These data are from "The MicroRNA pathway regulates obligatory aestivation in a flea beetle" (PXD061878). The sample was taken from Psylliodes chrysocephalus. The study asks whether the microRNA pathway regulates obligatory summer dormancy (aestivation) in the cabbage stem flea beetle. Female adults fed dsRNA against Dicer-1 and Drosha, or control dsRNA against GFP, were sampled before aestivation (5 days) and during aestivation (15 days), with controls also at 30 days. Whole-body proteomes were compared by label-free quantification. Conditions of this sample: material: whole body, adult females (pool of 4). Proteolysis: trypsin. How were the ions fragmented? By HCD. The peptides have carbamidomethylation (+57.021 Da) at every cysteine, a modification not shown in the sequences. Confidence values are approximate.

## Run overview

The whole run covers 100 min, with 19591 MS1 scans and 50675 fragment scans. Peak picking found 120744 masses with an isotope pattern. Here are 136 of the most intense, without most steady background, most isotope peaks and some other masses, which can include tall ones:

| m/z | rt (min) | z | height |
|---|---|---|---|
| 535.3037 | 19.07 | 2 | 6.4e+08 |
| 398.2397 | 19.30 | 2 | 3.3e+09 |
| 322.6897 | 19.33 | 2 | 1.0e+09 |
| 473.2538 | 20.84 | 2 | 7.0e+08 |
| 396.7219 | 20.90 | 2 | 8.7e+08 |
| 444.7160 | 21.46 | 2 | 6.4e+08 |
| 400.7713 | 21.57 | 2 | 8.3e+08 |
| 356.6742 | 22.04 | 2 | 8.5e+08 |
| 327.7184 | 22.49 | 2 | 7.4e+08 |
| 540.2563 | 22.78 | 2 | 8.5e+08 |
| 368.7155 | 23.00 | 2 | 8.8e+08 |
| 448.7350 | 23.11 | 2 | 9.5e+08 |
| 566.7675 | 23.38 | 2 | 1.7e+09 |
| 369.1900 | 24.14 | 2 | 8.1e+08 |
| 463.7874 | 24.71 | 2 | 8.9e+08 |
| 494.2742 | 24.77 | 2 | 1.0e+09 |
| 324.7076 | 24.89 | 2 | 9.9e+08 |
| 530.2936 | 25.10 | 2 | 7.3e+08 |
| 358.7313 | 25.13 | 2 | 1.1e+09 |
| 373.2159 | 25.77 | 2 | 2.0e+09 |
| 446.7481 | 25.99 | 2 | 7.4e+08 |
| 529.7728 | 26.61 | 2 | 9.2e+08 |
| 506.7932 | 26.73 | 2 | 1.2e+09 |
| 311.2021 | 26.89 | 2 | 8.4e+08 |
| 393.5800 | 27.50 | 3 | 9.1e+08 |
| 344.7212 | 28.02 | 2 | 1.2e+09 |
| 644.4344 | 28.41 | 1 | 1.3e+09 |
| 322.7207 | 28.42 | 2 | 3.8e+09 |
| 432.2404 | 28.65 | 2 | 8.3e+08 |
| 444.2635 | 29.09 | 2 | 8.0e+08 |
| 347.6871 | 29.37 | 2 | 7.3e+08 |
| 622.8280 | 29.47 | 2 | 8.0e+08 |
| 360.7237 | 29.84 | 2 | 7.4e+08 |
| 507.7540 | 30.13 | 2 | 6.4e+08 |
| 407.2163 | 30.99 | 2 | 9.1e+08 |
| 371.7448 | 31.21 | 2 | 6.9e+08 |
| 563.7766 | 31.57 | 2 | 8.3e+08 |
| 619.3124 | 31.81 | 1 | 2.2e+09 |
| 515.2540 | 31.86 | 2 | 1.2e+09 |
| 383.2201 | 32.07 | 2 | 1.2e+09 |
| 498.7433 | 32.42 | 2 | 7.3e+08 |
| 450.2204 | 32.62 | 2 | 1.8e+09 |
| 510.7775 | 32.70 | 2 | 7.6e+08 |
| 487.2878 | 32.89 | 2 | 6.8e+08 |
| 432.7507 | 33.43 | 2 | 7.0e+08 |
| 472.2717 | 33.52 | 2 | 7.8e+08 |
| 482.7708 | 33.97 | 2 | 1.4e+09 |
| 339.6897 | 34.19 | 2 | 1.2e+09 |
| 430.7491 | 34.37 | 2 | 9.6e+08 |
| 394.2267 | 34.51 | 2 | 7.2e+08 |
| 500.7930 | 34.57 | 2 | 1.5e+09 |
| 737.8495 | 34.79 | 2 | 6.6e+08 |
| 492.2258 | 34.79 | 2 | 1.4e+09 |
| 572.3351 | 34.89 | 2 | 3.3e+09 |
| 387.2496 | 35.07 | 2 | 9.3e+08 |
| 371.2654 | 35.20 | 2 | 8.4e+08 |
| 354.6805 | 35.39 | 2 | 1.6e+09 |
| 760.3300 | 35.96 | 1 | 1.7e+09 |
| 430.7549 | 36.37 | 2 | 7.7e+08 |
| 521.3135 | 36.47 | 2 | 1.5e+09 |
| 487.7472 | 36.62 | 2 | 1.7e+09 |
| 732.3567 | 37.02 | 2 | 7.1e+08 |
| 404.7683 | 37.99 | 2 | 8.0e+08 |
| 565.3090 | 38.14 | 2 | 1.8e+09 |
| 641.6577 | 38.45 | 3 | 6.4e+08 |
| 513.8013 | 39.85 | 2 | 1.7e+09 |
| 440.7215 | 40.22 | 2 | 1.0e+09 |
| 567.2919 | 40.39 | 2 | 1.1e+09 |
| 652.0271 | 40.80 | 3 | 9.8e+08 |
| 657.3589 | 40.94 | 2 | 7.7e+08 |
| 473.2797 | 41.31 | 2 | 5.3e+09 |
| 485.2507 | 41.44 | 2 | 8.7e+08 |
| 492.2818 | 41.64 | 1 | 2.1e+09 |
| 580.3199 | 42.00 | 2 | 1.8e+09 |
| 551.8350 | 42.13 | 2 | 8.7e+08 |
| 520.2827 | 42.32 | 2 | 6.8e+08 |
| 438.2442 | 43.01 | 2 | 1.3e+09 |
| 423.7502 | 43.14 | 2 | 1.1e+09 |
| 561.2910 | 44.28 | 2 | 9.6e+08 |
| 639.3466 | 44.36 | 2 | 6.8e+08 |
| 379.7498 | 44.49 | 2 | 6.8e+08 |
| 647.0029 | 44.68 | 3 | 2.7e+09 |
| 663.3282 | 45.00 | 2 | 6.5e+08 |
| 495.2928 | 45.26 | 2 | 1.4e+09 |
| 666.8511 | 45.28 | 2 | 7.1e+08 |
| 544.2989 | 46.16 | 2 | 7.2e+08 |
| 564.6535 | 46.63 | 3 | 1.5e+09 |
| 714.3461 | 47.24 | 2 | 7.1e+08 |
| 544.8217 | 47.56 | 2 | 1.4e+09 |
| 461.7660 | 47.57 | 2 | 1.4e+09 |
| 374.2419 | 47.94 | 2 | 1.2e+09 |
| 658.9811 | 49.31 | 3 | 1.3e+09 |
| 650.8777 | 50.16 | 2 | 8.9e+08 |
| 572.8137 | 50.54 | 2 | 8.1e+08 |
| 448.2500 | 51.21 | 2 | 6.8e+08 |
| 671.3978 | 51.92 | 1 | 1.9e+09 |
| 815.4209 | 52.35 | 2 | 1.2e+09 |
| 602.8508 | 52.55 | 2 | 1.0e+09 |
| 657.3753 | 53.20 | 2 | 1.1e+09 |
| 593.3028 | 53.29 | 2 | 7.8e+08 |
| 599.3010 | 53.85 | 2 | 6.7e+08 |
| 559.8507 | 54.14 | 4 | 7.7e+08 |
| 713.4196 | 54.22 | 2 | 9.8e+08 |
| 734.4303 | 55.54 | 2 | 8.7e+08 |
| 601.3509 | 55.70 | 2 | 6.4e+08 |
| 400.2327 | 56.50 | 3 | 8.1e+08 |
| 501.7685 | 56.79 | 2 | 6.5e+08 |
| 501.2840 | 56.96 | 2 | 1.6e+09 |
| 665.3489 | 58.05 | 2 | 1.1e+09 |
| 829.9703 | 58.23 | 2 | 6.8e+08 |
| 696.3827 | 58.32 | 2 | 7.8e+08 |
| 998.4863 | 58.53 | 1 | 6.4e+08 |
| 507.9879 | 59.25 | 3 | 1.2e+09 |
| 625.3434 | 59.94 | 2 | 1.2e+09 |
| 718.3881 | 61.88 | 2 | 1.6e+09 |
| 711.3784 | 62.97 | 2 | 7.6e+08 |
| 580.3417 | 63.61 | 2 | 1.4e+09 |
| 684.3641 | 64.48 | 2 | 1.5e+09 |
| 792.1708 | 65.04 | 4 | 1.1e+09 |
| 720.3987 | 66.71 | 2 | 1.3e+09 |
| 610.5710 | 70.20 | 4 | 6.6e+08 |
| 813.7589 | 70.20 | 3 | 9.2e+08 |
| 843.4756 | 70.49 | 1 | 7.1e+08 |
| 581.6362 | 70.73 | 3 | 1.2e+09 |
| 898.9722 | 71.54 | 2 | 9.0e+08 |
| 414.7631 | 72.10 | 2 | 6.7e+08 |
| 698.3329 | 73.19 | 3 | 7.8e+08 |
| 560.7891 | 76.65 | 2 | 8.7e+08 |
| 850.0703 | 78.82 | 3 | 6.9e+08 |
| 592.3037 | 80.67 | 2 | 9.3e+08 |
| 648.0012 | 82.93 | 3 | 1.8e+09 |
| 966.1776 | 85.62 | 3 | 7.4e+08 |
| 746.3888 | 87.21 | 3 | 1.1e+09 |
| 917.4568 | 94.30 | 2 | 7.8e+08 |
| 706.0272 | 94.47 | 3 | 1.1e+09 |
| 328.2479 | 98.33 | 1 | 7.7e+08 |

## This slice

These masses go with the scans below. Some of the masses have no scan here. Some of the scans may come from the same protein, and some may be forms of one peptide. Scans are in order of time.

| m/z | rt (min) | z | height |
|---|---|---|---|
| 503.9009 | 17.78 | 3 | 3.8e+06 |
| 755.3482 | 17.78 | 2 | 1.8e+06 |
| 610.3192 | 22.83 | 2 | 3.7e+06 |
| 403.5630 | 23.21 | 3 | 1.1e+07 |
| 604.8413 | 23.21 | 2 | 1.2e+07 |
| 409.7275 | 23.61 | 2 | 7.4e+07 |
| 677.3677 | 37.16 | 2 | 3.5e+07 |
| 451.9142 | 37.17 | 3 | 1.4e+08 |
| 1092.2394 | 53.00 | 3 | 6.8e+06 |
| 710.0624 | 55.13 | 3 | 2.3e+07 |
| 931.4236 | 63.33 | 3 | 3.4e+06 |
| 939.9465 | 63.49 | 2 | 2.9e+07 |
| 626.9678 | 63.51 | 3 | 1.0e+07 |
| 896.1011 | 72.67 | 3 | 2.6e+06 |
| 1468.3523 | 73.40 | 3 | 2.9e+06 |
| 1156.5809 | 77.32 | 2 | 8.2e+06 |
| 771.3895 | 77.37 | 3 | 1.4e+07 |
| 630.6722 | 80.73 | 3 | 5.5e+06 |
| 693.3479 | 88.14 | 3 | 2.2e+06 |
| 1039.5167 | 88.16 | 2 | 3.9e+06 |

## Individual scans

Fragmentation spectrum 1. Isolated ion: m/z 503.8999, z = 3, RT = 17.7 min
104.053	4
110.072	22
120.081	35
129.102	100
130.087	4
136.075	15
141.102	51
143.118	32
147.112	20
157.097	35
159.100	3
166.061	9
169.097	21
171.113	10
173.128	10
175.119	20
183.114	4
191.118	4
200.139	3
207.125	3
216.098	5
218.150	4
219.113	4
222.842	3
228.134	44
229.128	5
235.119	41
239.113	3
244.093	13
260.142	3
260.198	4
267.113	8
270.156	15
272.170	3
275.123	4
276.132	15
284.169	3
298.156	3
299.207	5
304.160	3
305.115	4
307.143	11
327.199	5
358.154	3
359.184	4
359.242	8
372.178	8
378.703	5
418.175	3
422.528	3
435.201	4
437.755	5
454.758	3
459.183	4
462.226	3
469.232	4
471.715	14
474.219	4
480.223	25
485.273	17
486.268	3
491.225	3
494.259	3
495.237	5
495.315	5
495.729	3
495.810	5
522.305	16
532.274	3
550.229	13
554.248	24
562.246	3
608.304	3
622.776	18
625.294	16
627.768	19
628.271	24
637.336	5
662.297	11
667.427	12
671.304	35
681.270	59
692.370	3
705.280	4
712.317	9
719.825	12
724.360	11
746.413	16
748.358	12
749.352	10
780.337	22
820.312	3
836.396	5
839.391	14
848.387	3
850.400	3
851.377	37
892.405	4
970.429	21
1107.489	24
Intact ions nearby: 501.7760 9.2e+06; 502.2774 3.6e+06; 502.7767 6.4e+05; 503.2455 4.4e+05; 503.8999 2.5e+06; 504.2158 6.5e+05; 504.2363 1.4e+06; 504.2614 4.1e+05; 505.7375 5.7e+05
Ranked matches:
* APPHHMDSDYALR, secure
Protein: PDZ domain-containing protein (PSYICH_LOCUS9258, A0A9P0GFR4)
Interpreted peaks: M immonium 104.053 | H immonium 110.072 | Y immonium 136.075 | a2+ 141.102 | b2+ 169.097 | y1+ 175.119 | y3+ 359.242 | int(PHH) 372.178 | int(PPHH) 469.232 | y12+++ 480.223 | y4+ 522.305 | y9++ 554.248 | y10++ 622.776 | y5+ 637.336 | y11-H2O++ 662.297 | b6+ 671.304 | int(PHHMDS) 705.280 | y12++ 719.825 | y6+ 724.360 | y7+ 839.391 | y8+ 970.429 | y9+ 1107.489

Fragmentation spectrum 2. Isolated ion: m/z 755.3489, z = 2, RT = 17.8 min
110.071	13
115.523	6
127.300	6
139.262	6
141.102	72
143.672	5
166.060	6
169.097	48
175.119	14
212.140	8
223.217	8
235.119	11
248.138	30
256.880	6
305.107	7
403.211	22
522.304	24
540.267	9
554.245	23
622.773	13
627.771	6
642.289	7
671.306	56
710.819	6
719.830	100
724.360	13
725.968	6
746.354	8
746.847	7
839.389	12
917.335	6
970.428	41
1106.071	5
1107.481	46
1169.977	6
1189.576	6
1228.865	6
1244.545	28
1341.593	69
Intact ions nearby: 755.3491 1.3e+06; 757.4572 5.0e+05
Same neutral mass as scan 1, at another charge and at about the same time. The peaks in common include scan 1's y4+, y6+, y7+, y8+, y9+, y9++, y10++ and y12++.
Ranked matches:
* APPHHMDSDYALR, secure
Protein: PDZ domain-containing protein (PSYICH_LOCUS9258, A0A9P0GFR4)
Interpreted peaks: H immonium 110.071 | a2+ 141.102 | b2+ 169.097 | y1+ 175.119 | int(PH) 235.119 | b3-H2O+ 248.138 | b4+ 403.211 | y4+ 522.304 | b5+ 540.267 | y9++ 554.245 | y10++ 622.773 | b6+ 671.306 | y12-H2O++ 710.819 | y12++ 719.830 | y6+ 724.360 | y7+ 839.389 | y8+ 970.428 | y9+ 1107.481 | y10+ 1244.545 | y11+ 1341.593

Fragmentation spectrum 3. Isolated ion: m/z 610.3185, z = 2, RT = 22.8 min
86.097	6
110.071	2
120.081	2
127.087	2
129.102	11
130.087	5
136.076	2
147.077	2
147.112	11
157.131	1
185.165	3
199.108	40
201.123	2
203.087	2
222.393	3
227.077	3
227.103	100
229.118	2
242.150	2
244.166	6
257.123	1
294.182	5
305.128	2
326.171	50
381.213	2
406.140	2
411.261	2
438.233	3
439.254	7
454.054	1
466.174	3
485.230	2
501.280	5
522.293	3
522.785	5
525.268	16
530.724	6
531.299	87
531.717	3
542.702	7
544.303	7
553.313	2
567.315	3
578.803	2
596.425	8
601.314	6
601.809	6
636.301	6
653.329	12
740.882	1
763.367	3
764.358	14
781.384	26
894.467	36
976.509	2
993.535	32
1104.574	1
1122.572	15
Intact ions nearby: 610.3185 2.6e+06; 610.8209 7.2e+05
Ranked matches:
* PEVIQQSGSFK, secure
Protein: PDZ domain-containing protein (PSYICH_LOCUS9258, A0A9P0GFR4)
Interpreted peaks: L/I immonium 86.097 | F immonium 120.081 | y1-H2O+ 129.102 | y1-NH3+ 130.087 | y1+ 147.112 | a2+ 199.108 | int(EV-CO) 201.123 | b2+ 227.103 | int(EV) 229.118 | int(IQ) 242.150 | int(QQ) 257.123 | y2+ 294.182 | b3+ 326.171 | y3+ 381.213 | a4+ 411.261 | y4+ 438.233 | b4+ 439.254 | y5+ 525.268 | b5+ 567.315 | parent-H2O++ 601.314 | parent-NH3++ 601.809 | y6-NH3+ 636.301 | y6+ 653.329 | y7-H2O+ 763.367 | y7-NH3+ 764.358 | y7+ 781.384 | y8+ 894.467 | y9-NH3+ 976.509 | y9+ 993.535 | y10-H2O+ 1104.574 | y10+ 1122.572

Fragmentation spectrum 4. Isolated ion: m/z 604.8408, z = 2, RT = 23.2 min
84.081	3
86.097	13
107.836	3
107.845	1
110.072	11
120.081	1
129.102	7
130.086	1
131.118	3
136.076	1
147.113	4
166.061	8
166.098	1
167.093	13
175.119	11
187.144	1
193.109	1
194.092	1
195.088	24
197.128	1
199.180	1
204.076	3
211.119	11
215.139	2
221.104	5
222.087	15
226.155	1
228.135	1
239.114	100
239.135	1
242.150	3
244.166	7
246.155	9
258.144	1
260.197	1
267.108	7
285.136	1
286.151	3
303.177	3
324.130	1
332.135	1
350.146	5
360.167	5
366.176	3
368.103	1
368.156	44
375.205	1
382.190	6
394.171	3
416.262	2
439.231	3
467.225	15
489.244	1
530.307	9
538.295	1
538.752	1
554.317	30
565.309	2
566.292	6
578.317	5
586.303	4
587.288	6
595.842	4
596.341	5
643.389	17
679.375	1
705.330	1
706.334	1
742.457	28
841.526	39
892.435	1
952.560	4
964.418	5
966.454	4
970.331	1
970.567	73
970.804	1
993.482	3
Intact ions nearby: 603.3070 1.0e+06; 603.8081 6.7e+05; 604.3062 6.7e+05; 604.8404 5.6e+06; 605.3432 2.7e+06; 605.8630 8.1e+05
Ranked matches:
* THEVVLNLQR, secure
Protein: PDZ domain-containing protein (PSYICH_LOCUS9258, A0A9P0GFR4)
Interpreted peaks: L/I immonium 86.097 | H immonium 110.072 | y1+ 175.119 | a2+ 211.119 | b2-H2O+ 221.104 | int(LN) 228.135 | b2+ 239.114 | int(LQ) 242.150 | int(HE) 267.108 | y2-NH3+ 286.151 | y2+ 303.177 | b3-H2O+ 350.146 | int(HEV) 366.176 | b3+ 368.156 | y3+ 416.262 | a4+ 439.231 | b4+ 467.225 | y4+ 530.307 | a5+ 538.295 | y9++ 554.317 | b5+ 566.292 | parent-H2O++ 595.842 | parent-H2O++ iso1 596.341 | y5+ 643.389 | b6+ 679.375 | y6+ 742.457 | y7+ 841.526 | y8-H2O+ 952.560 | y8+ 970.567

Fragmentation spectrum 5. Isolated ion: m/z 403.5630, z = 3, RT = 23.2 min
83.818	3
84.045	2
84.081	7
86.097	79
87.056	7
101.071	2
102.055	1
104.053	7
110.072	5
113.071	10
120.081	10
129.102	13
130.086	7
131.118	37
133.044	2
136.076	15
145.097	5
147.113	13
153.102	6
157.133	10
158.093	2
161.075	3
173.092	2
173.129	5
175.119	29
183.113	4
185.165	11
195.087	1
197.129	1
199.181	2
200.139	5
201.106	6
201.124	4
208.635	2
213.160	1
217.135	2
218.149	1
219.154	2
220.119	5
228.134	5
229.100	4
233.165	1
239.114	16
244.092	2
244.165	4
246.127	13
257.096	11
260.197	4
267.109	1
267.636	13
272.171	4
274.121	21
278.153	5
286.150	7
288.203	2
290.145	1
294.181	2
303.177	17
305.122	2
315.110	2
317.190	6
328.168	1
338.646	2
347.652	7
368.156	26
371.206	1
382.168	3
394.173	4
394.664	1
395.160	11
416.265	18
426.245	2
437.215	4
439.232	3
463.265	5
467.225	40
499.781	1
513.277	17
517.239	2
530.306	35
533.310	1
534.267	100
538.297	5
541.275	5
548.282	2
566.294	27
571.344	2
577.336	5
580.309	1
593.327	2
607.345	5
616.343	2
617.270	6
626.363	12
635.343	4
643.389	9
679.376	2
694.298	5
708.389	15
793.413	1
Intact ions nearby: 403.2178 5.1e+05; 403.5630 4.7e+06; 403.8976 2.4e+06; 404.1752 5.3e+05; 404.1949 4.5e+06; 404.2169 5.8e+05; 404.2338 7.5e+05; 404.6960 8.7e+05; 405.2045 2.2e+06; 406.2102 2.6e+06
Same neutral mass as scan 4, in a different charge state and at about the same time. The peaks in common include scan 4's b4+, b5+, b6+, y1+, y2+, y3+, y4+ and y5+.
Ranked matches:
* THEVVLNLQR, secure
Protein: PDZ domain-containing protein (PSYICH_LOCUS9258, A0A9P0GFR4)
Interpreted peaks: E-H2O immonium 84.045 | L/I immonium 86.097 | N immonium 87.056 | Q immonium 101.071 | E immonium 102.055 | H immonium 110.072 | y1-NH3+ 158.093 | y1+ 175.119 | y3++ 208.635 | b2+ 239.114 | y2-NH3+ 286.150 | y2+ 303.177 | b3+ 368.156 | y3+ 416.265 | a4+ 439.232 | b4+ 467.225 | y4-NH3+ 513.277 | y4+ 530.306 | a5+ 538.297 | b5-H2O+ 548.282 | b5+ 566.294 | y5-NH3+ 626.363 | y5+ 643.389 | b6+ 679.376 | b7+ 793.413

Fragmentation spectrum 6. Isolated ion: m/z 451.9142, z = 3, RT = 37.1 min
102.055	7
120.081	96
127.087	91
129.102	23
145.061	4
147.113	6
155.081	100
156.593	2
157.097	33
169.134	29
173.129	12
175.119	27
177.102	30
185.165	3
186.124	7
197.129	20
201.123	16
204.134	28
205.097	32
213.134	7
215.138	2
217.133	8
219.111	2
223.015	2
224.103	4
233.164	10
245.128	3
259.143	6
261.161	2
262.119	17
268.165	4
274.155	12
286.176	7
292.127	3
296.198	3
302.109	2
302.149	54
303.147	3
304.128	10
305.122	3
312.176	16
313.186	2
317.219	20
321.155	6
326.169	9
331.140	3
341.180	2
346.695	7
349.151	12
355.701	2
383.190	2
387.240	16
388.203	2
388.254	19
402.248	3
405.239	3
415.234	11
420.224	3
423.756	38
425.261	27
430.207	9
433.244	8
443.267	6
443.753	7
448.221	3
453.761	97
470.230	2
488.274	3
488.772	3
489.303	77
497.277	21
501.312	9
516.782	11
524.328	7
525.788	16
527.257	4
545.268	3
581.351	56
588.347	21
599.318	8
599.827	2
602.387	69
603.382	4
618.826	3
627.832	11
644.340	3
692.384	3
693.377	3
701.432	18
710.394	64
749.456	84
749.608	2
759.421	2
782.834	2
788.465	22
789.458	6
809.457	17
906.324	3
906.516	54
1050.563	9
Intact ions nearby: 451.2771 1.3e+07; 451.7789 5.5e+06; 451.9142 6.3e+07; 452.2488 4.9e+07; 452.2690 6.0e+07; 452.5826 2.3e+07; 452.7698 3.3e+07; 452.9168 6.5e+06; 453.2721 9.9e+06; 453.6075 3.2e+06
Ranked matches:
* VGFGSPVEGVLHR, secure
Protein: PDZ domain-containing protein (PSYICH_LOCUS9258, A0A9P0GFR4)
Interpreted peaks: E immonium 102.055 | F immonium 120.081 | a2+ 129.102 | y2++ 156.593 | b2+ 157.097 | y1+ 175.119 | y3++ 213.134 | int(GFG) 262.119 | int(FGS) 292.127 | y2+ 312.176 | int(PVE) 326.169 | int(GSPV) 341.180 | y6-H2O++ 346.695 | int(GFGS) 349.151 | y6++ 355.701 | int(PVEG) 383.190 | y7++ 405.239 | a5+ 420.224 | y3+ 425.261 | b5-H2O+ 430.207 | b5+ 448.221 | y8++ 453.761 | y9-H2O++ 488.274 | y9-H2O++ iso1 488.772 | y9++ 497.277 | y10-H2O++ 516.782 | y4+ 524.328 | y10++ 525.788 | b6-H2O+ 527.257 | b6+ 545.268 | y5+ 581.351 | y11++ 599.318 | y12-H2O++ 618.826 | y12++ 627.832 | b7+ 644.340 | y6-H2O+ 692.384 | y6+ 710.394 | y7+ 809.457 | y8+ 906.516 | y10+ 1050.563
Further peaks fit a co-eluting peptide: GPFITALGK, 2+, precursor 452.27. Ions: y1+ 147.113 | b2+ 155.081 | y2+ 204.134 | b3+ 302.149 | y3+ 317.219 | y4+ 388.254 | b4+ 415.234 | y5+ 489.303 | y6+ 602.387 | y7+ 749.456

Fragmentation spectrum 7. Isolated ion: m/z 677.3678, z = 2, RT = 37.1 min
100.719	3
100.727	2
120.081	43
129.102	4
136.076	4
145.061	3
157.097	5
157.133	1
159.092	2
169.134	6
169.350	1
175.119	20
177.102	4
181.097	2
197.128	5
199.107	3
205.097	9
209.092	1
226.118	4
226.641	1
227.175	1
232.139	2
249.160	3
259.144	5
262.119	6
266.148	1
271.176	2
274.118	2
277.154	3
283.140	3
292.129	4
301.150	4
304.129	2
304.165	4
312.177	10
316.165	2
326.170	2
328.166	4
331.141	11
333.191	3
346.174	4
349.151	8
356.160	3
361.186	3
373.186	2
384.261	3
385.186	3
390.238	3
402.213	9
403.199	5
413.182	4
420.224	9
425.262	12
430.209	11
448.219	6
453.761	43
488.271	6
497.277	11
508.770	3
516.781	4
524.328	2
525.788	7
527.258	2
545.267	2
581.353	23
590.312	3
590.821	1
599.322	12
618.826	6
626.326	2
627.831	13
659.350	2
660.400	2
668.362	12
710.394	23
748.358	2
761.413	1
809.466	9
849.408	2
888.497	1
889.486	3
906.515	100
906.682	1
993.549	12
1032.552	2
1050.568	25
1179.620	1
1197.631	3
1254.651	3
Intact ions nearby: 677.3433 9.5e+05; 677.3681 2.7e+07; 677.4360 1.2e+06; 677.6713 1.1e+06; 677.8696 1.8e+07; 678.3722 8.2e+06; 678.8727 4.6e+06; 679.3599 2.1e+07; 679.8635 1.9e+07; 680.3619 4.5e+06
Same neutral mass as scan 6, in a different charge state and at about the same time. The peaks in common include that scan's y7+, y8+, y8++, y9++, y10+, y10++, y11++ and y12++.
Ranked matches:
* VGFGSPVEGVLHR, secure
Protein: PDZ domain-containing protein (PSYICH_LOCUS9258, A0A9P0GFR4)
Interpreted peaks: F immonium 120.081 | a2+ 129.102 | int(GS) 145.061 | b2+ 157.097 | int(PV-CO) 169.134 | y1+ 175.119 | int(GF-CO) 177.102 | int(PV) 197.128 | int(GF) 205.097 | int(GFG) 262.119 | int(FGS-H2O) 274.118 | int(FGS) 292.129 | b3+ 304.165 | y2+ 312.177 | int(PVE) 326.170 | a4+ 333.191 | int(GFGS) 349.151 | b4+ 361.186 | a5+ 420.224 | y3+ 425.262 | b5-H2O+ 430.209 | b5+ 448.219 | y8++ 453.761 | y9-H2O++ 488.271 | y9++ 497.277 | y10-H2O++ 516.781 | y4+ 524.328 | y10++ 525.788 | b6-H2O+ 527.258 | b6+ 545.267 | y5+ 581.353 | b12++ 590.312 | y11++ 599.322 | y12-H2O++ 618.826 | b7-H2O+ 626.326 | y12++ 627.831 | parent-H2O++ 668.362 | y6+ 710.394 | y7+ 809.466 | y8-H2O+ 888.497 | y8-NH3+ 889.486 | y8+ 906.515 | y9+ 993.549 | y10-H2O+ 1032.552 | y10+ 1050.568 | b12+ 1179.620 | y11+ 1197.631 | y12+ 1254.651

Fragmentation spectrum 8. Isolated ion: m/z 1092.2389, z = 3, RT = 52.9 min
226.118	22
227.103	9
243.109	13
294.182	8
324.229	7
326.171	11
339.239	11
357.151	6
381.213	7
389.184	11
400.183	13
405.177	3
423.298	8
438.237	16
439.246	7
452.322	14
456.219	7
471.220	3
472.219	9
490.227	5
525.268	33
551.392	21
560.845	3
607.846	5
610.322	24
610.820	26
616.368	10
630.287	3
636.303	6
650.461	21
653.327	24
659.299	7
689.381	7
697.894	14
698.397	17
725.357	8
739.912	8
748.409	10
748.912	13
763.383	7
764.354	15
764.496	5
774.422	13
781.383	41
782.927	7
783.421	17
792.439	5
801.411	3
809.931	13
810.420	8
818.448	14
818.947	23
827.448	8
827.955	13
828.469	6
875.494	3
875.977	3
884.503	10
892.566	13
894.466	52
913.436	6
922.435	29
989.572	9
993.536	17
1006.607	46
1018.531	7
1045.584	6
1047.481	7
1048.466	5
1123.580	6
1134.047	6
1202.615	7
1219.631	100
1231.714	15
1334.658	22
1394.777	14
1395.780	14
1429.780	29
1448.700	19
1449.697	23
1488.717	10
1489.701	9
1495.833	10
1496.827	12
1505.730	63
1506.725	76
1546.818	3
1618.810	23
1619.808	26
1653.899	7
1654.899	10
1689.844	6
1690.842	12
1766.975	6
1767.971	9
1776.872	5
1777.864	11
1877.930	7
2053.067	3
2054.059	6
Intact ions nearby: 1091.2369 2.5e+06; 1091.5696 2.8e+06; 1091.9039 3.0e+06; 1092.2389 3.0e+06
Ranked matches:
* KPILVVNQNPQYTSALGNDPEVIQQSGSFK at M+3, secure
Protein: PDZ domain-containing protein (PSYICH_LOCUS9258, A0A9P0GFR4)
Interpreted peaks: int(PQ) 226.118 | int(PE) 227.103 | int(NQ) 243.109 | y2+ 294.182 | int(PIL) 324.229 | int(PEV) 326.171 | b3+ 339.239 | int(NQN) 357.151 | y3+ 381.213 | int(PQY) 389.184 | int(LGND) 400.183 | int(PILV) 423.298 | y4+ 438.237 | b4+ 452.322 | int(VNQN) 456.219 | int(PQYT) 490.227 | y5+ 525.268 | b5+ 551.392 | b11-NH3++ 607.846 | y11++ 610.322 | y11++ iso1 610.820 | b11++ 616.368 | y6-NH3+ 636.303 | b6+ 650.461 | y6+ 653.327 | b12-NH3++ 689.381 | b12++ 697.894 | b12++ iso1 698.397 | b13-NH3++ 739.912 | b13++ 748.409 | b13++ iso1 748.912 | y7-H2O+ 763.383 | y7-NH3+ 764.354 | b7+ 764.496 | y7+ 781.383 | b14-H2O++ 782.927 | b14-NH3++ 783.421 | b15-H2O++ 818.448 | b15-NH3++ 818.947 | b15++ 827.448 | b15++ iso1 827.955 | b8+ 892.566 | y8+ 894.466 | b9-NH3+ 989.572 | y9+ 993.536 | b9+ 1006.607 | b19-NH3++ 1018.531 | y11-NH3+ 1202.615 | y11+ 1219.631 | b11+ 1231.714 | y12+ 1334.658 | b12+ 1394.777 | b12+ iso1 1395.780 | y13+ 1448.700 | y13+ iso1 1449.697 | b13+ 1495.833 | b13+ iso1 1496.827 | y14+ 1505.730 | y14+ iso1 1506.725 | y15+ 1618.810 | y15+ iso1 1619.808 | b15+ 1653.899 | b15+ iso1 1654.899 | y16+ 1689.844 | y16+ iso1 1690.842 | b16+ 1766.975 | b16+ iso1 1767.971 | y17+ 1776.872 | y17+ iso1 1777.864 | y18+ 1877.930 | b19+ 2053.067 | b19+ iso1 2054.059

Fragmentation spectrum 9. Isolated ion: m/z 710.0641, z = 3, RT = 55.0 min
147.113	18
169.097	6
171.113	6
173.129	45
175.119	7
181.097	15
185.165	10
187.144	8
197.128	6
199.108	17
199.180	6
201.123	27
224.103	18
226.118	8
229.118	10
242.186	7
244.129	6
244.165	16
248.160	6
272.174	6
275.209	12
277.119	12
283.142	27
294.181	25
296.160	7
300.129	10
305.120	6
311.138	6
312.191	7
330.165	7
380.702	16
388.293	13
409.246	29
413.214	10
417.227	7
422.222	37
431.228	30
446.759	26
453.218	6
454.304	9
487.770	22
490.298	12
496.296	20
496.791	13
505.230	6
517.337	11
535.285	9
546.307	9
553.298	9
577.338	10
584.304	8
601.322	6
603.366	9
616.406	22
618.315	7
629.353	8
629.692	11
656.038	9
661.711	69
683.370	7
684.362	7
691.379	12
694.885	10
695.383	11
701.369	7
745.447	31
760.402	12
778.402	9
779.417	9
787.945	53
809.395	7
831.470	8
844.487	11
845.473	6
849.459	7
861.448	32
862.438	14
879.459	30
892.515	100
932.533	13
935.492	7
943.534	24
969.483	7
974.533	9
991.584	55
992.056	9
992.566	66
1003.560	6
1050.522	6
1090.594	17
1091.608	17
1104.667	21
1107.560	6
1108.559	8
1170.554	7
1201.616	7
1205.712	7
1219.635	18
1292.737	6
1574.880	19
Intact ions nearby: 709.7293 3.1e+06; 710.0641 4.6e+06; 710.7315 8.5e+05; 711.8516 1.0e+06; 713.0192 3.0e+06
Ranked matches: no confident match

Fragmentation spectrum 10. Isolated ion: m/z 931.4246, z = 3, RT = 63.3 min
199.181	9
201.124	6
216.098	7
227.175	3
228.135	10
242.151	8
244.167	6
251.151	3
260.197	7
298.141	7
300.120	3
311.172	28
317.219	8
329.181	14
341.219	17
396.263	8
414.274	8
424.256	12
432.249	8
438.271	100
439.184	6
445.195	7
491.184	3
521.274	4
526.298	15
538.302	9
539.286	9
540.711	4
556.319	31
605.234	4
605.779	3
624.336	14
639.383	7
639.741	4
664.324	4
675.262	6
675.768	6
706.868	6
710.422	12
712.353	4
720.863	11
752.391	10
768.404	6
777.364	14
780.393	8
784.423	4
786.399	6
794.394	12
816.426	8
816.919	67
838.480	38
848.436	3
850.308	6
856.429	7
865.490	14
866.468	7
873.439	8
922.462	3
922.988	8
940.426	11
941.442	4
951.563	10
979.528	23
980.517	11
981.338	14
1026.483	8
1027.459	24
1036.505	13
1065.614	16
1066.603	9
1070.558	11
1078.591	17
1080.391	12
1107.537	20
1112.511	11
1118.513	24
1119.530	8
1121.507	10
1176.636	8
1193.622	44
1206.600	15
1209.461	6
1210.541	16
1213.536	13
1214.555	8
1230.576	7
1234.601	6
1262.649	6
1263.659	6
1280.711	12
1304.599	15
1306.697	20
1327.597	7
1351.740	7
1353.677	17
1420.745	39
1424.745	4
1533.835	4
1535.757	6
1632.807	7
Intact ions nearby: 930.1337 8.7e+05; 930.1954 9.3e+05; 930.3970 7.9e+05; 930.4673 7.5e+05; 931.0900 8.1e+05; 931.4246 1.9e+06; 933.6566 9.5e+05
Ranked matches:
* SPDNCEFMVECAASQNLGAAIHELK at M+1, secure
Protein: phenylalanine 4-monooxygenase (PSYICH_LOCUS2991, A0A9P0G8Q8)
Interpreted peaks: y2+ 260.197 | b3+ 300.120 | y4+ 526.298 | y5+ 639.383 | y6+ 710.422 | y8+ 838.480 | b7+ 850.308 | y16++ 856.429 | y9+ 951.563 | b8+ 981.338 | y19-NH3++ 1036.505 | y10+ 1065.614 | y11-NH3+ 1176.636 | b10+ 1209.461 | y12-NH3+ 1263.659 | y12+ 1280.711 | y13+ 1351.740

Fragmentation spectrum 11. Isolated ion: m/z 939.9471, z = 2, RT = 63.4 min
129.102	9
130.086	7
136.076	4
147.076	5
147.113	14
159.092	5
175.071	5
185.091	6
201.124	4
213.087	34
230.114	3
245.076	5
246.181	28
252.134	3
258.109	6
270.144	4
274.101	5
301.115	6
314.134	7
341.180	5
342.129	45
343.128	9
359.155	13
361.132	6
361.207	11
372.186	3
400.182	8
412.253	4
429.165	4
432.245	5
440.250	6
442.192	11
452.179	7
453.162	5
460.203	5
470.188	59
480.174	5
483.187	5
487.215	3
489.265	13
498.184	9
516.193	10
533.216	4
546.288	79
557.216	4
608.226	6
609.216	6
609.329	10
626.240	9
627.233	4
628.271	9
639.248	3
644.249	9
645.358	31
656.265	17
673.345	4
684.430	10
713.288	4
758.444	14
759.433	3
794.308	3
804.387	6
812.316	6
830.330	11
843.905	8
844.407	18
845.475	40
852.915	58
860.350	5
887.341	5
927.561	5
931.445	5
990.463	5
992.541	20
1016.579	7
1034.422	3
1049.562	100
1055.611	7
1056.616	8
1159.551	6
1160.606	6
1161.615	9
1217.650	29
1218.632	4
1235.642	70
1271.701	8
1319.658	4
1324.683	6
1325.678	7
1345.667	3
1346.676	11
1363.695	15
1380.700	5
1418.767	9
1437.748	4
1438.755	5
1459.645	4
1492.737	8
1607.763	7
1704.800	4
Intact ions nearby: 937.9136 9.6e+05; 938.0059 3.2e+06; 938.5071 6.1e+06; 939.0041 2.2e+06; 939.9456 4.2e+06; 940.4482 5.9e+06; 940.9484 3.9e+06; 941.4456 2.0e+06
Ranked matches:
* SSPDEQWGFSLVGGADVK, secure
Protein: PDZ domain-containing protein (PSYICH_LOCUS9258, A0A9P0GFR4)
Interpreted peaks: y1-H2O+ 129.102 | y1-NH3+ 130.086 | a2+ 147.076 | y1+ 147.113 | W immonium 159.092 | b2+ 175.071 | int(SP) 185.091 | int(SL) 201.124 | int(PD) 213.087 | int(EQ-CO) 230.114 | int(DE) 245.076 | y2+ 246.181 | int(EQ) 258.109 | int(GGAD) 301.115 | int(PDE) 342.129 | y3+ 361.207 | y4+ 432.245 | int(PDEQ) 470.188 | y5+ 489.265 | b5-H2O+ 498.184 | b5+ 516.193 | y6+ 546.288 | b6-H2O+ 626.240 | b6-NH3+ 627.233 | b6+ 644.249 | y7+ 645.358 | int(PDEQW) 656.265 | y13-H2O++ 673.345 | int(PDEQWG) 713.288 | y8+ 758.444 | y15++ 804.387 | b7-H2O+ 812.316 | b7+ 830.330 | y16-H2O++ 843.905 | y16-NH3++ 844.407 | y9+ 845.475 | y16++ 852.915 | b8+ 887.341 | parent-NH3++ 931.445 | y10+ 992.541 | b9+ 1034.422 | y11+ 1049.562 | y12+ 1235.642 | y13-NH3+ 1346.676 | y13+ 1363.695 | y14+ 1492.737 | y15+ 1607.763 | y16+ 1704.800

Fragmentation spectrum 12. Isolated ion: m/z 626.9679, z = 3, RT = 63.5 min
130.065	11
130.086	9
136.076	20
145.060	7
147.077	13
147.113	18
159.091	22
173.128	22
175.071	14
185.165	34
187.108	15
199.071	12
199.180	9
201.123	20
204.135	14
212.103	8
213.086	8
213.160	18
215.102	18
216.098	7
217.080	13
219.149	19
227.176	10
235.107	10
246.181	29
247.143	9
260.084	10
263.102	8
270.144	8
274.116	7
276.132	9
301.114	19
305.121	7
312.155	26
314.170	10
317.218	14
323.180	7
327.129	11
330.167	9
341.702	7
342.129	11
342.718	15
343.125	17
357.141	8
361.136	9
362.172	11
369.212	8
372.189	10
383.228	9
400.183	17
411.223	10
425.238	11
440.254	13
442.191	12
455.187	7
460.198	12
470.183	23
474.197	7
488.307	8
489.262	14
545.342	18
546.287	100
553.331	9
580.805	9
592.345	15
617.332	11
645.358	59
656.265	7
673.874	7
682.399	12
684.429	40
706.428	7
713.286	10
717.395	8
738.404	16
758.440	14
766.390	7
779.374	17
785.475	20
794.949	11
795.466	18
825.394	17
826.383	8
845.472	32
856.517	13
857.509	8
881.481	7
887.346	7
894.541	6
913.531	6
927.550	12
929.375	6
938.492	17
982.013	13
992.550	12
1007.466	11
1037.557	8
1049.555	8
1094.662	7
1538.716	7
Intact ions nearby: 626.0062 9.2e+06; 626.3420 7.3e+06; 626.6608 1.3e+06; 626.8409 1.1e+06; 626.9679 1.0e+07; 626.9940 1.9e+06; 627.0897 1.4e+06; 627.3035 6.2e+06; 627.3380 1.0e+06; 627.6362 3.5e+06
The same neutral mass as scan 11, at another charge and at about the same time. The peaks in common include scan 11's y2+, y5+, y6+, y7+, y8+, y9+, y10+ and y11+.
Ranked matches:
* SSPDEQWGFSLVGGADVK, secure
Protein: PDZ domain-containing protein (PSYICH_LOCUS9258, A0A9P0GFR4)
Interpreted peaks: y1-NH3+ 130.086 | a2+ 147.077 | y1+ 147.113 | W immonium 159.091 | b2+ 175.071 | y2+ 246.181 | int(GGAD) 301.114 | y7++ 323.180 | int(PDE) 342.129 | y5+ 489.262 | y6+ 546.287 | y7+ 645.358 | int(PDEQW) 656.265 | int(PDEQWG) 713.286 | y8+ 758.440 | y9+ 845.472 | b8+ 887.346 | y10+ 992.550 | y11+ 1049.555

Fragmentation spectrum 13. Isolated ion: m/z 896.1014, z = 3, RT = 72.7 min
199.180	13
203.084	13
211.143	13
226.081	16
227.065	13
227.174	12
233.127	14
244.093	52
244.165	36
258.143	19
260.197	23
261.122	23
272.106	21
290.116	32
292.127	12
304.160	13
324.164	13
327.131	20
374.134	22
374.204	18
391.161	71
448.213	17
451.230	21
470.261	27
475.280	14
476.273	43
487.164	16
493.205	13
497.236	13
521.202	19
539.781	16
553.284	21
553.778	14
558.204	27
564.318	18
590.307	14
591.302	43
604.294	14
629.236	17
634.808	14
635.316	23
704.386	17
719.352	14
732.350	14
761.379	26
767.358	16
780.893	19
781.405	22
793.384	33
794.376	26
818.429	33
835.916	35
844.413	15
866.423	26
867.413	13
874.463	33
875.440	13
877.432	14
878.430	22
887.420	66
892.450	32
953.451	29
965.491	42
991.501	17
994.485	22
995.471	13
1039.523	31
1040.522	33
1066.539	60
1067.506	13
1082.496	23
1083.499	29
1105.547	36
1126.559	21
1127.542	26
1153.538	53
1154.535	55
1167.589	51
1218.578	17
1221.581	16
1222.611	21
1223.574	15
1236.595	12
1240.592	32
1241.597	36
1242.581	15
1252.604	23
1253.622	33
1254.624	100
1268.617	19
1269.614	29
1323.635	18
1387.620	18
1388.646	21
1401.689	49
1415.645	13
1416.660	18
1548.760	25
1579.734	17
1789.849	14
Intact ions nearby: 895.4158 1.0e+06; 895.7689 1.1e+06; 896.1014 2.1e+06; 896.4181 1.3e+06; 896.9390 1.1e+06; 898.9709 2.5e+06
Ranked matches:
* YPITEYQPIYYVAESFEDAKEK at M+3, probable
Protein: phenylalanine 4-monooxygenase (PSYICH_LOCUS2991, A0A9P0G8Q8)
Interpreted peaks: a2+ 233.127 | y2-H2O+ 258.143 | b2+ 261.122 | b3+ 374.204 | y4+ 475.280 | y5+ 590.307 | b5+ 604.294 | y6+ 719.352 | b6+ 767.358 | y7+ 866.423 | y8+ 953.451 | y9+ 1082.496 | y9+ iso1 1083.499 | b9+ 1105.547 | y10+ 1153.538 | y10+ iso1 1154.535 | y11+ 1252.604 | b10+ 1268.617 | b10+ iso1 1269.614 | y12+ 1415.645

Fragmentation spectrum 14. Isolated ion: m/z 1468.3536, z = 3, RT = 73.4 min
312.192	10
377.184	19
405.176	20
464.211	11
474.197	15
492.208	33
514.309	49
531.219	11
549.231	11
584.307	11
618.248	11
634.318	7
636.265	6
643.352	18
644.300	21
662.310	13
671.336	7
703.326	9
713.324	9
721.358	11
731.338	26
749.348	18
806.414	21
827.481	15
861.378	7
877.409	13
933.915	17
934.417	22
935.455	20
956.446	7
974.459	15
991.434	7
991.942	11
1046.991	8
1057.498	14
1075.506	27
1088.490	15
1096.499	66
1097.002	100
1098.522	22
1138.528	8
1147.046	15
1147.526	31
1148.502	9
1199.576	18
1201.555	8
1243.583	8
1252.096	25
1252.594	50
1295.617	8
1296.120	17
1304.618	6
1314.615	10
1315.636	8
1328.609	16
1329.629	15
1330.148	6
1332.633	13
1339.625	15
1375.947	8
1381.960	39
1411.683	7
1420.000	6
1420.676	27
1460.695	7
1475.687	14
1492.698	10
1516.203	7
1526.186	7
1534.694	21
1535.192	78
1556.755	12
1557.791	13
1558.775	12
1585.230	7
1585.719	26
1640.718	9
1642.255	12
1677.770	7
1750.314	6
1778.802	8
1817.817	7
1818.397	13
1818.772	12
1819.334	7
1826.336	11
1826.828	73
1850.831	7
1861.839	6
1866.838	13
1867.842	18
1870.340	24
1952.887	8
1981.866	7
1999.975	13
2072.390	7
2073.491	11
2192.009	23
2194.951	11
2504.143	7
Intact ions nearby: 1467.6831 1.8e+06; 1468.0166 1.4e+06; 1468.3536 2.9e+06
Ranked matches:
* GSIPSGYSPGGSALTPMYSSPLTPIDN(+0.98)NYFETYEYEPNRK at M+2, outside chance
* GSIPSGYSPGGSALTPMYSSPLTPIDNN(+0.98)YFETYEYEPNRK at M+2, outside chance
* GSIPSGYSPGGSALTPMYSSPLTPIDNNYFETYEYEPNRK at M+3, outside chance
Either deamidation, or the instrument picked a heavier isotope.
Protein: PDZ domain-containing protein (PSYICH_LOCUS9258, A0A9P0GFR4)
Interpreted peaks for the leading candidate: int(LTP) 312.192 | int(PSGY) 405.176 | int(PSGYS) 492.208 | y4+ 514.309 | a7+ 634.318 | y5+ 643.352 | b7-H2O+ 644.300 | b7+ 662.310 | b8-H2O+ 731.338 | b8+ 749.348 | y6+ 806.414 | y14++ 934.417 | y7+ 935.455 | y15++ 991.942 | y17-NH3++ 1088.490 | y17++ 1097.002 | y8+ 1098.522 | y18-H2O++ 1138.528 | y18++ 1147.526 | y9+ 1199.576 | y20-H2O++ 1243.583 | y20++ 1252.594 | y21++ 1296.120 | b15-H2O+ 1314.615 | y10+ 1328.609 | b15+ 1332.633 | y22++ 1339.625 | y37+++ 1381.960 | b16-H2O+ 1411.683 | y11+ 1475.687 | y25-H2O++ 1526.186 | y25++ 1535.192 | y26++ 1585.719 | y27++ 1642.255 | y28++ 1677.770 | y32-H2O++ 1817.817 | y32++ 1826.828 | y33-NH3++ 1861.839 | y14+ 1867.842 | y33++ 1870.340 | y20+ 2504.143

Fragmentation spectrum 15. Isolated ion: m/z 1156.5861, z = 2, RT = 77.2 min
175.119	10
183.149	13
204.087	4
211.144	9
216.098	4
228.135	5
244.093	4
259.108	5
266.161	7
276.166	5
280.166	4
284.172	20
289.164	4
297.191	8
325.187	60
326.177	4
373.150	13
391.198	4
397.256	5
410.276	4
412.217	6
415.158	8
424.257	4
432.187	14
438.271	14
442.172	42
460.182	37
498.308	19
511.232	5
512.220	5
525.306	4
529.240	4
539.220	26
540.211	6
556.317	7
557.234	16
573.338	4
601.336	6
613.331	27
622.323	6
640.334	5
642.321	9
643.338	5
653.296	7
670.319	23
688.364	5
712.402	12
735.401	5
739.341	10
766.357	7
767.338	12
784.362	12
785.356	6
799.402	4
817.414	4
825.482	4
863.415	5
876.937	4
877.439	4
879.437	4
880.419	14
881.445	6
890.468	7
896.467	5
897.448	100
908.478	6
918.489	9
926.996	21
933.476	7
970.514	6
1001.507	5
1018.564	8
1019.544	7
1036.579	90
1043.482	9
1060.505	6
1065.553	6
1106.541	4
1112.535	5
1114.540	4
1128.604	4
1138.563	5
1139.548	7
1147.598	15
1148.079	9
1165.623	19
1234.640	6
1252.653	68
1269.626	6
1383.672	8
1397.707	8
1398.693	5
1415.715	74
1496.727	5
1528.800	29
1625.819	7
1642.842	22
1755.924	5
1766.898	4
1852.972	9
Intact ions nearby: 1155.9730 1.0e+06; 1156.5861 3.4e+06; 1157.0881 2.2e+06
Ranked matches:
* (-17.03)-QFNSPLNLYSEPNLVDTIHK, secure
Protein: PDZ domain-containing protein (PSYICH_LOCUS9258, A0A9P0GFR4)
Interpreted peaks: int(PL-CO) 183.149 | int(PL) 211.144 | int(LN) 228.135 | b2+ 259.108 | y2-H2O+ 266.161 | y2+ 284.172 | int(PLN) 325.187 | b3+ 373.150 | int(NLY) 391.198 | y3+ 397.256 | int(NSPL) 412.217 | int(PNLV) 424.257 | a4+ 432.187 | int(PLNL) 438.271 | b4-H2O+ 442.172 | b4+ 460.182 | y4+ 498.308 | a5+ 529.240 | b5-H2O+ 539.220 | b5-NH3+ 540.211 | b5+ 557.234 | int(PLNLY) 601.336 | y5+ 613.331 | int(PNLVDT) 640.334 | a6+ 642.321 | b6-NH3+ 653.296 | b6+ 670.319 | int(PLNLYS) 688.364 | y6+ 712.402 | b7-H2O+ 766.357 | b7-NH3+ 767.338 | b7+ 784.362 | y7+ 825.482 | b8-H2O+ 879.437 | b8-NH3+ 880.419 | b8+ 897.448 | y16-NH3++ 918.489 | y16++ 926.996 | y17++ 970.514 | y9-H2O+ 1018.564 | y9-NH3+ 1019.544 | y9+ 1036.579 | b9-NH3+ 1043.482 | b9+ 1060.505 | parent-NH3++ 1148.079 | y10+ 1165.623 | y11-H2O+ 1234.640 | y11+ 1252.653 | y12-H2O+ 1397.707 | y12-NH3+ 1398.693 | y12+ 1415.715 | y13+ 1528.800 | y14-NH3+ 1625.819 | y14+ 1642.842 | y15+ 1755.924 | y16+ 1852.972

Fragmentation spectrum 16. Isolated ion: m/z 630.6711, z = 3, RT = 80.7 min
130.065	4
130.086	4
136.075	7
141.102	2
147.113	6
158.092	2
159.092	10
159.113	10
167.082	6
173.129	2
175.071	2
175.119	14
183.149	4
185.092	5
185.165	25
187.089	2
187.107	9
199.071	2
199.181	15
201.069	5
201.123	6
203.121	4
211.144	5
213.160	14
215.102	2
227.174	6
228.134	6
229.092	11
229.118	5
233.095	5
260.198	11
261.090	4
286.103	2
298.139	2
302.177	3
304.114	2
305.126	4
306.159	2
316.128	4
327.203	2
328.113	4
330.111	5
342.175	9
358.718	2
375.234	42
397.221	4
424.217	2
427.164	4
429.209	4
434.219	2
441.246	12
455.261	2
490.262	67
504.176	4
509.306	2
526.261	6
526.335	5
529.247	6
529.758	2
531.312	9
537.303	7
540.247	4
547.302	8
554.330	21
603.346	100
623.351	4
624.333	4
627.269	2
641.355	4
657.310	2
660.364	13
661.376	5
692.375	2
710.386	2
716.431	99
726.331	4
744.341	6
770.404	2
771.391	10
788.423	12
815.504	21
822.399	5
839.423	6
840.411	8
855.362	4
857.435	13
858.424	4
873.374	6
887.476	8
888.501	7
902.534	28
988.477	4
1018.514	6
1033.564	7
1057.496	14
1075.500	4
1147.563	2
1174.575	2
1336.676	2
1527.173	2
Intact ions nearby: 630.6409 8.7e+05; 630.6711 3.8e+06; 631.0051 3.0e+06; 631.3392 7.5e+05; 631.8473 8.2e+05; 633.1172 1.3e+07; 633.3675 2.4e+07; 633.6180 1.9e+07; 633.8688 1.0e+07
Ranked matches:
* LVNNISSEMSVLIDSLR, secure
Protein: phenylalanine 4-monooxygenase (PSYICH_LOCUS2991, A0A9P0G8Q8)
Interpreted peaks: y1-NH3+ 158.092 | int(SV-CO) 159.113 | int(IS-CO) 173.129 | int(SS) 175.071 | y1+ 175.119 | a2+ 185.165 | int(SV) 187.107 | int(LI-CO) 199.181 | int(IS) 201.123 | b2+ 213.160 | int(LI) 227.174 | int(NI) 228.134 | int(NN) 229.092 | int(ID) 229.118 | int(EM-CO) 233.095 | int(EM) 261.090 | int(SSE-H2O) 286.103 | y5++ 302.177 | int(SSE) 304.114 | b3+ 327.203 | int(NNI) 342.175 | y6++ 358.718 | y3+ 375.234 | b4-NH3+ 424.217 | int(NNIS) 429.209 | b4+ 441.246 | y4+ 490.262 | a5+ 526.335 | b5-NH3+ 537.303 | b5+ 554.330 | y5+ 603.346 | b6-H2O+ 623.351 | b6-NH3+ 624.333 | b6+ 641.355 | b7-H2O+ 710.386 | y6+ 716.431 | y7+ 815.504 | y15++ 839.423 | b8-NH3+ 840.411 | b8+ 857.435 | y8+ 902.534 | b9+ 988.477 | y9+ 1033.564 | b10-H2O+ 1057.496 | b10+ 1075.500 | b11+ 1174.575 | y12+ 1336.676

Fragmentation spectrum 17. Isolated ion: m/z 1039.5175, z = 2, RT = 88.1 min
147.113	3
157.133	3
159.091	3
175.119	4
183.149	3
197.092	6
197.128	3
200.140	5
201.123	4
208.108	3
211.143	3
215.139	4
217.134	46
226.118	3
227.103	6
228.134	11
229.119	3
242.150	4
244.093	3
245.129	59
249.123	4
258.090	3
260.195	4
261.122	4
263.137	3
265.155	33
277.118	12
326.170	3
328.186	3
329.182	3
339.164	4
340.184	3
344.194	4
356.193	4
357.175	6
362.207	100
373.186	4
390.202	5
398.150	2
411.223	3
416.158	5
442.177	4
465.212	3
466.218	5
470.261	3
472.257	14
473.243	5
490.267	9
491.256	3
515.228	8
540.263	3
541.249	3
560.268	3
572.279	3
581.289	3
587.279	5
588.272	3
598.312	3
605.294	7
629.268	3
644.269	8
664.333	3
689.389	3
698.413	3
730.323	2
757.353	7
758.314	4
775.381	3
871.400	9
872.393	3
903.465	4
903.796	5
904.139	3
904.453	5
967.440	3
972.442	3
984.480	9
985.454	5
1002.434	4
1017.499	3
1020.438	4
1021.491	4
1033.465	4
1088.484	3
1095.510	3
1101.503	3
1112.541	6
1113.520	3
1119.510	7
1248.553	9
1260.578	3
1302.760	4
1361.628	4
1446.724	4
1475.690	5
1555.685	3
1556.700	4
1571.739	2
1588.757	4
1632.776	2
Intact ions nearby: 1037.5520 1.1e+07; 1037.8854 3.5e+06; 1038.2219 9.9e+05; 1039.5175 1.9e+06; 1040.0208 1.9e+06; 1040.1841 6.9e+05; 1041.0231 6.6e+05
Ranked matches:
* FELTNPCSAVELNIQPFV, secure
Protein: Phenylalanine--tRNA ligase beta subunit (PSYICH_LOCUS367, A0A9P0CI58)
Interpreted peaks: a2+ 249.123 | y2+ 265.155 | b2+ 277.118 | int(LTN) 329.182 | int(ELN-H2O) 339.164 | y3-H2O+ 344.194 | int(NIQ) 356.193 | int(ELN) 357.175 | y3+ 362.207 | int(QPF) 373.186 | b3+ 390.202 | int(PCSA) 416.158 | int(ELNI) 470.261 | y4-H2O+ 472.257 | b4-H2O+ 473.243 | y4+ 490.267 | b4+ 491.256 | int(PCSAV) 515.228 | b5-H2O+ 587.279 | b5-NH3+ 588.272 | b5+ 605.294 | int(PCSAVE) 644.269 | b9-H2O+ 1002.434 | b9+ 1020.438 | b10-H2O+ 1101.503 | b10+ 1119.510 | b11+ 1248.553 | b12+ 1361.628 | b13+ 1475.690 | b14-NH3+ 1571.739 | b14+ 1588.757

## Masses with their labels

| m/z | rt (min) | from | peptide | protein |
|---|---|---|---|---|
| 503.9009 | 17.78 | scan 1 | APPHHMDSDYALR | PDZ domain-containing protein (A0A9P0GFR4) |
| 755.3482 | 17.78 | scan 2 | APPHHMDSDYALR | PDZ domain-containing protein (A0A9P0GFR4) |
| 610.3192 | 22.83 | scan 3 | PEVIQQSGSFK | PDZ domain-containing protein (A0A9P0GFR4) |
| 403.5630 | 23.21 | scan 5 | THEVVLNLQR | PDZ domain-containing protein (A0A9P0GFR4) |
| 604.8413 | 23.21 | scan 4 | THEVVLNLQR | PDZ domain-containing protein (A0A9P0GFR4) |
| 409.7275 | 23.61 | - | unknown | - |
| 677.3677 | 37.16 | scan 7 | VGFGSPVEGVLHR | PDZ domain-containing protein (A0A9P0GFR4) |
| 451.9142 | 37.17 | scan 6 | VGFGSPVEGVLHR | PDZ domain-containing protein (A0A9P0GFR4) |
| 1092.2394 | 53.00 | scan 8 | KPILVVNQNPQYTSALGNDPEVIQQSGSFK at M+3 | PDZ domain-containing protein (A0A9P0GFR4) |
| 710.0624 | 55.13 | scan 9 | unknown | - |
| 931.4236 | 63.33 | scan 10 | SPDNCEFMVECAASQNLGAAIHELK at M+1 | phenylalanine 4-monooxygenase (A0A9P0G8Q8) |
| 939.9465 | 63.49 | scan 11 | SSPDEQWGFSLVGGADVK | PDZ domain-containing protein (A0A9P0GFR4) |
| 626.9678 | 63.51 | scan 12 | SSPDEQWGFSLVGGADVK | PDZ domain-containing protein (A0A9P0GFR4) |
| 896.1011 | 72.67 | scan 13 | YPITEYQPIYYVAESFEDAKEK at M+3 | phenylalanine 4-monooxygenase (A0A9P0G8Q8) |
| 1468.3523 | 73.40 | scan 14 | GSIPSGYSPGGSALTPMYSSPLTPIDN(+0.98)NYFETYEYEPNRK at M+2 (uncertain) | PDZ domain-containing protein (A0A9P0GFR4) |
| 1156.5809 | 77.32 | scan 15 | (-17.03)-QFNSPLNLYSEPNLVDTIHK | PDZ domain-containing protein (A0A9P0GFR4) |
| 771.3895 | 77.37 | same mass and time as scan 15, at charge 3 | (-17.03)-QFNSPLNLYSEPNLVDTIHK | PDZ domain-containing protein (A0A9P0GFR4) |
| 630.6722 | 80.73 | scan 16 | LVNNISSEMSVLIDSLR | phenylalanine 4-monooxygenase (A0A9P0G8Q8) |
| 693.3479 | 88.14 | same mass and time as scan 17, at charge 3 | FELTNPCSAVELNIQPFV | Phenylalanine--tRNA ligase beta subunit (A0A9P0CI58) |
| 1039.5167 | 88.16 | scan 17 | FELTNPCSAVELNIQPFV | Phenylalanine--tRNA ligase beta subunit (A0A9P0CI58) |

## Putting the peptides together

- Scans 1, 2, 3, 4, 5, 6, 7, 8, 11, 12, 14 and 15: 8 peptides of PDZ domain-containing protein (PSYICH_LOCUS9258, A0A9P0GFR4). These scans cover residues 4-31, 39-51, 117-156, 203-215, 239-258 and 314-343 of its 355 residues.
- Scans 10, 13 and 16: 3 peptides of phenylalanine 4-monooxygenase (PSYICH_LOCUS2991, A0A9P0G8Q8). These scans cover residues 85-109, 388-409 and 444-460 of its 462 residues.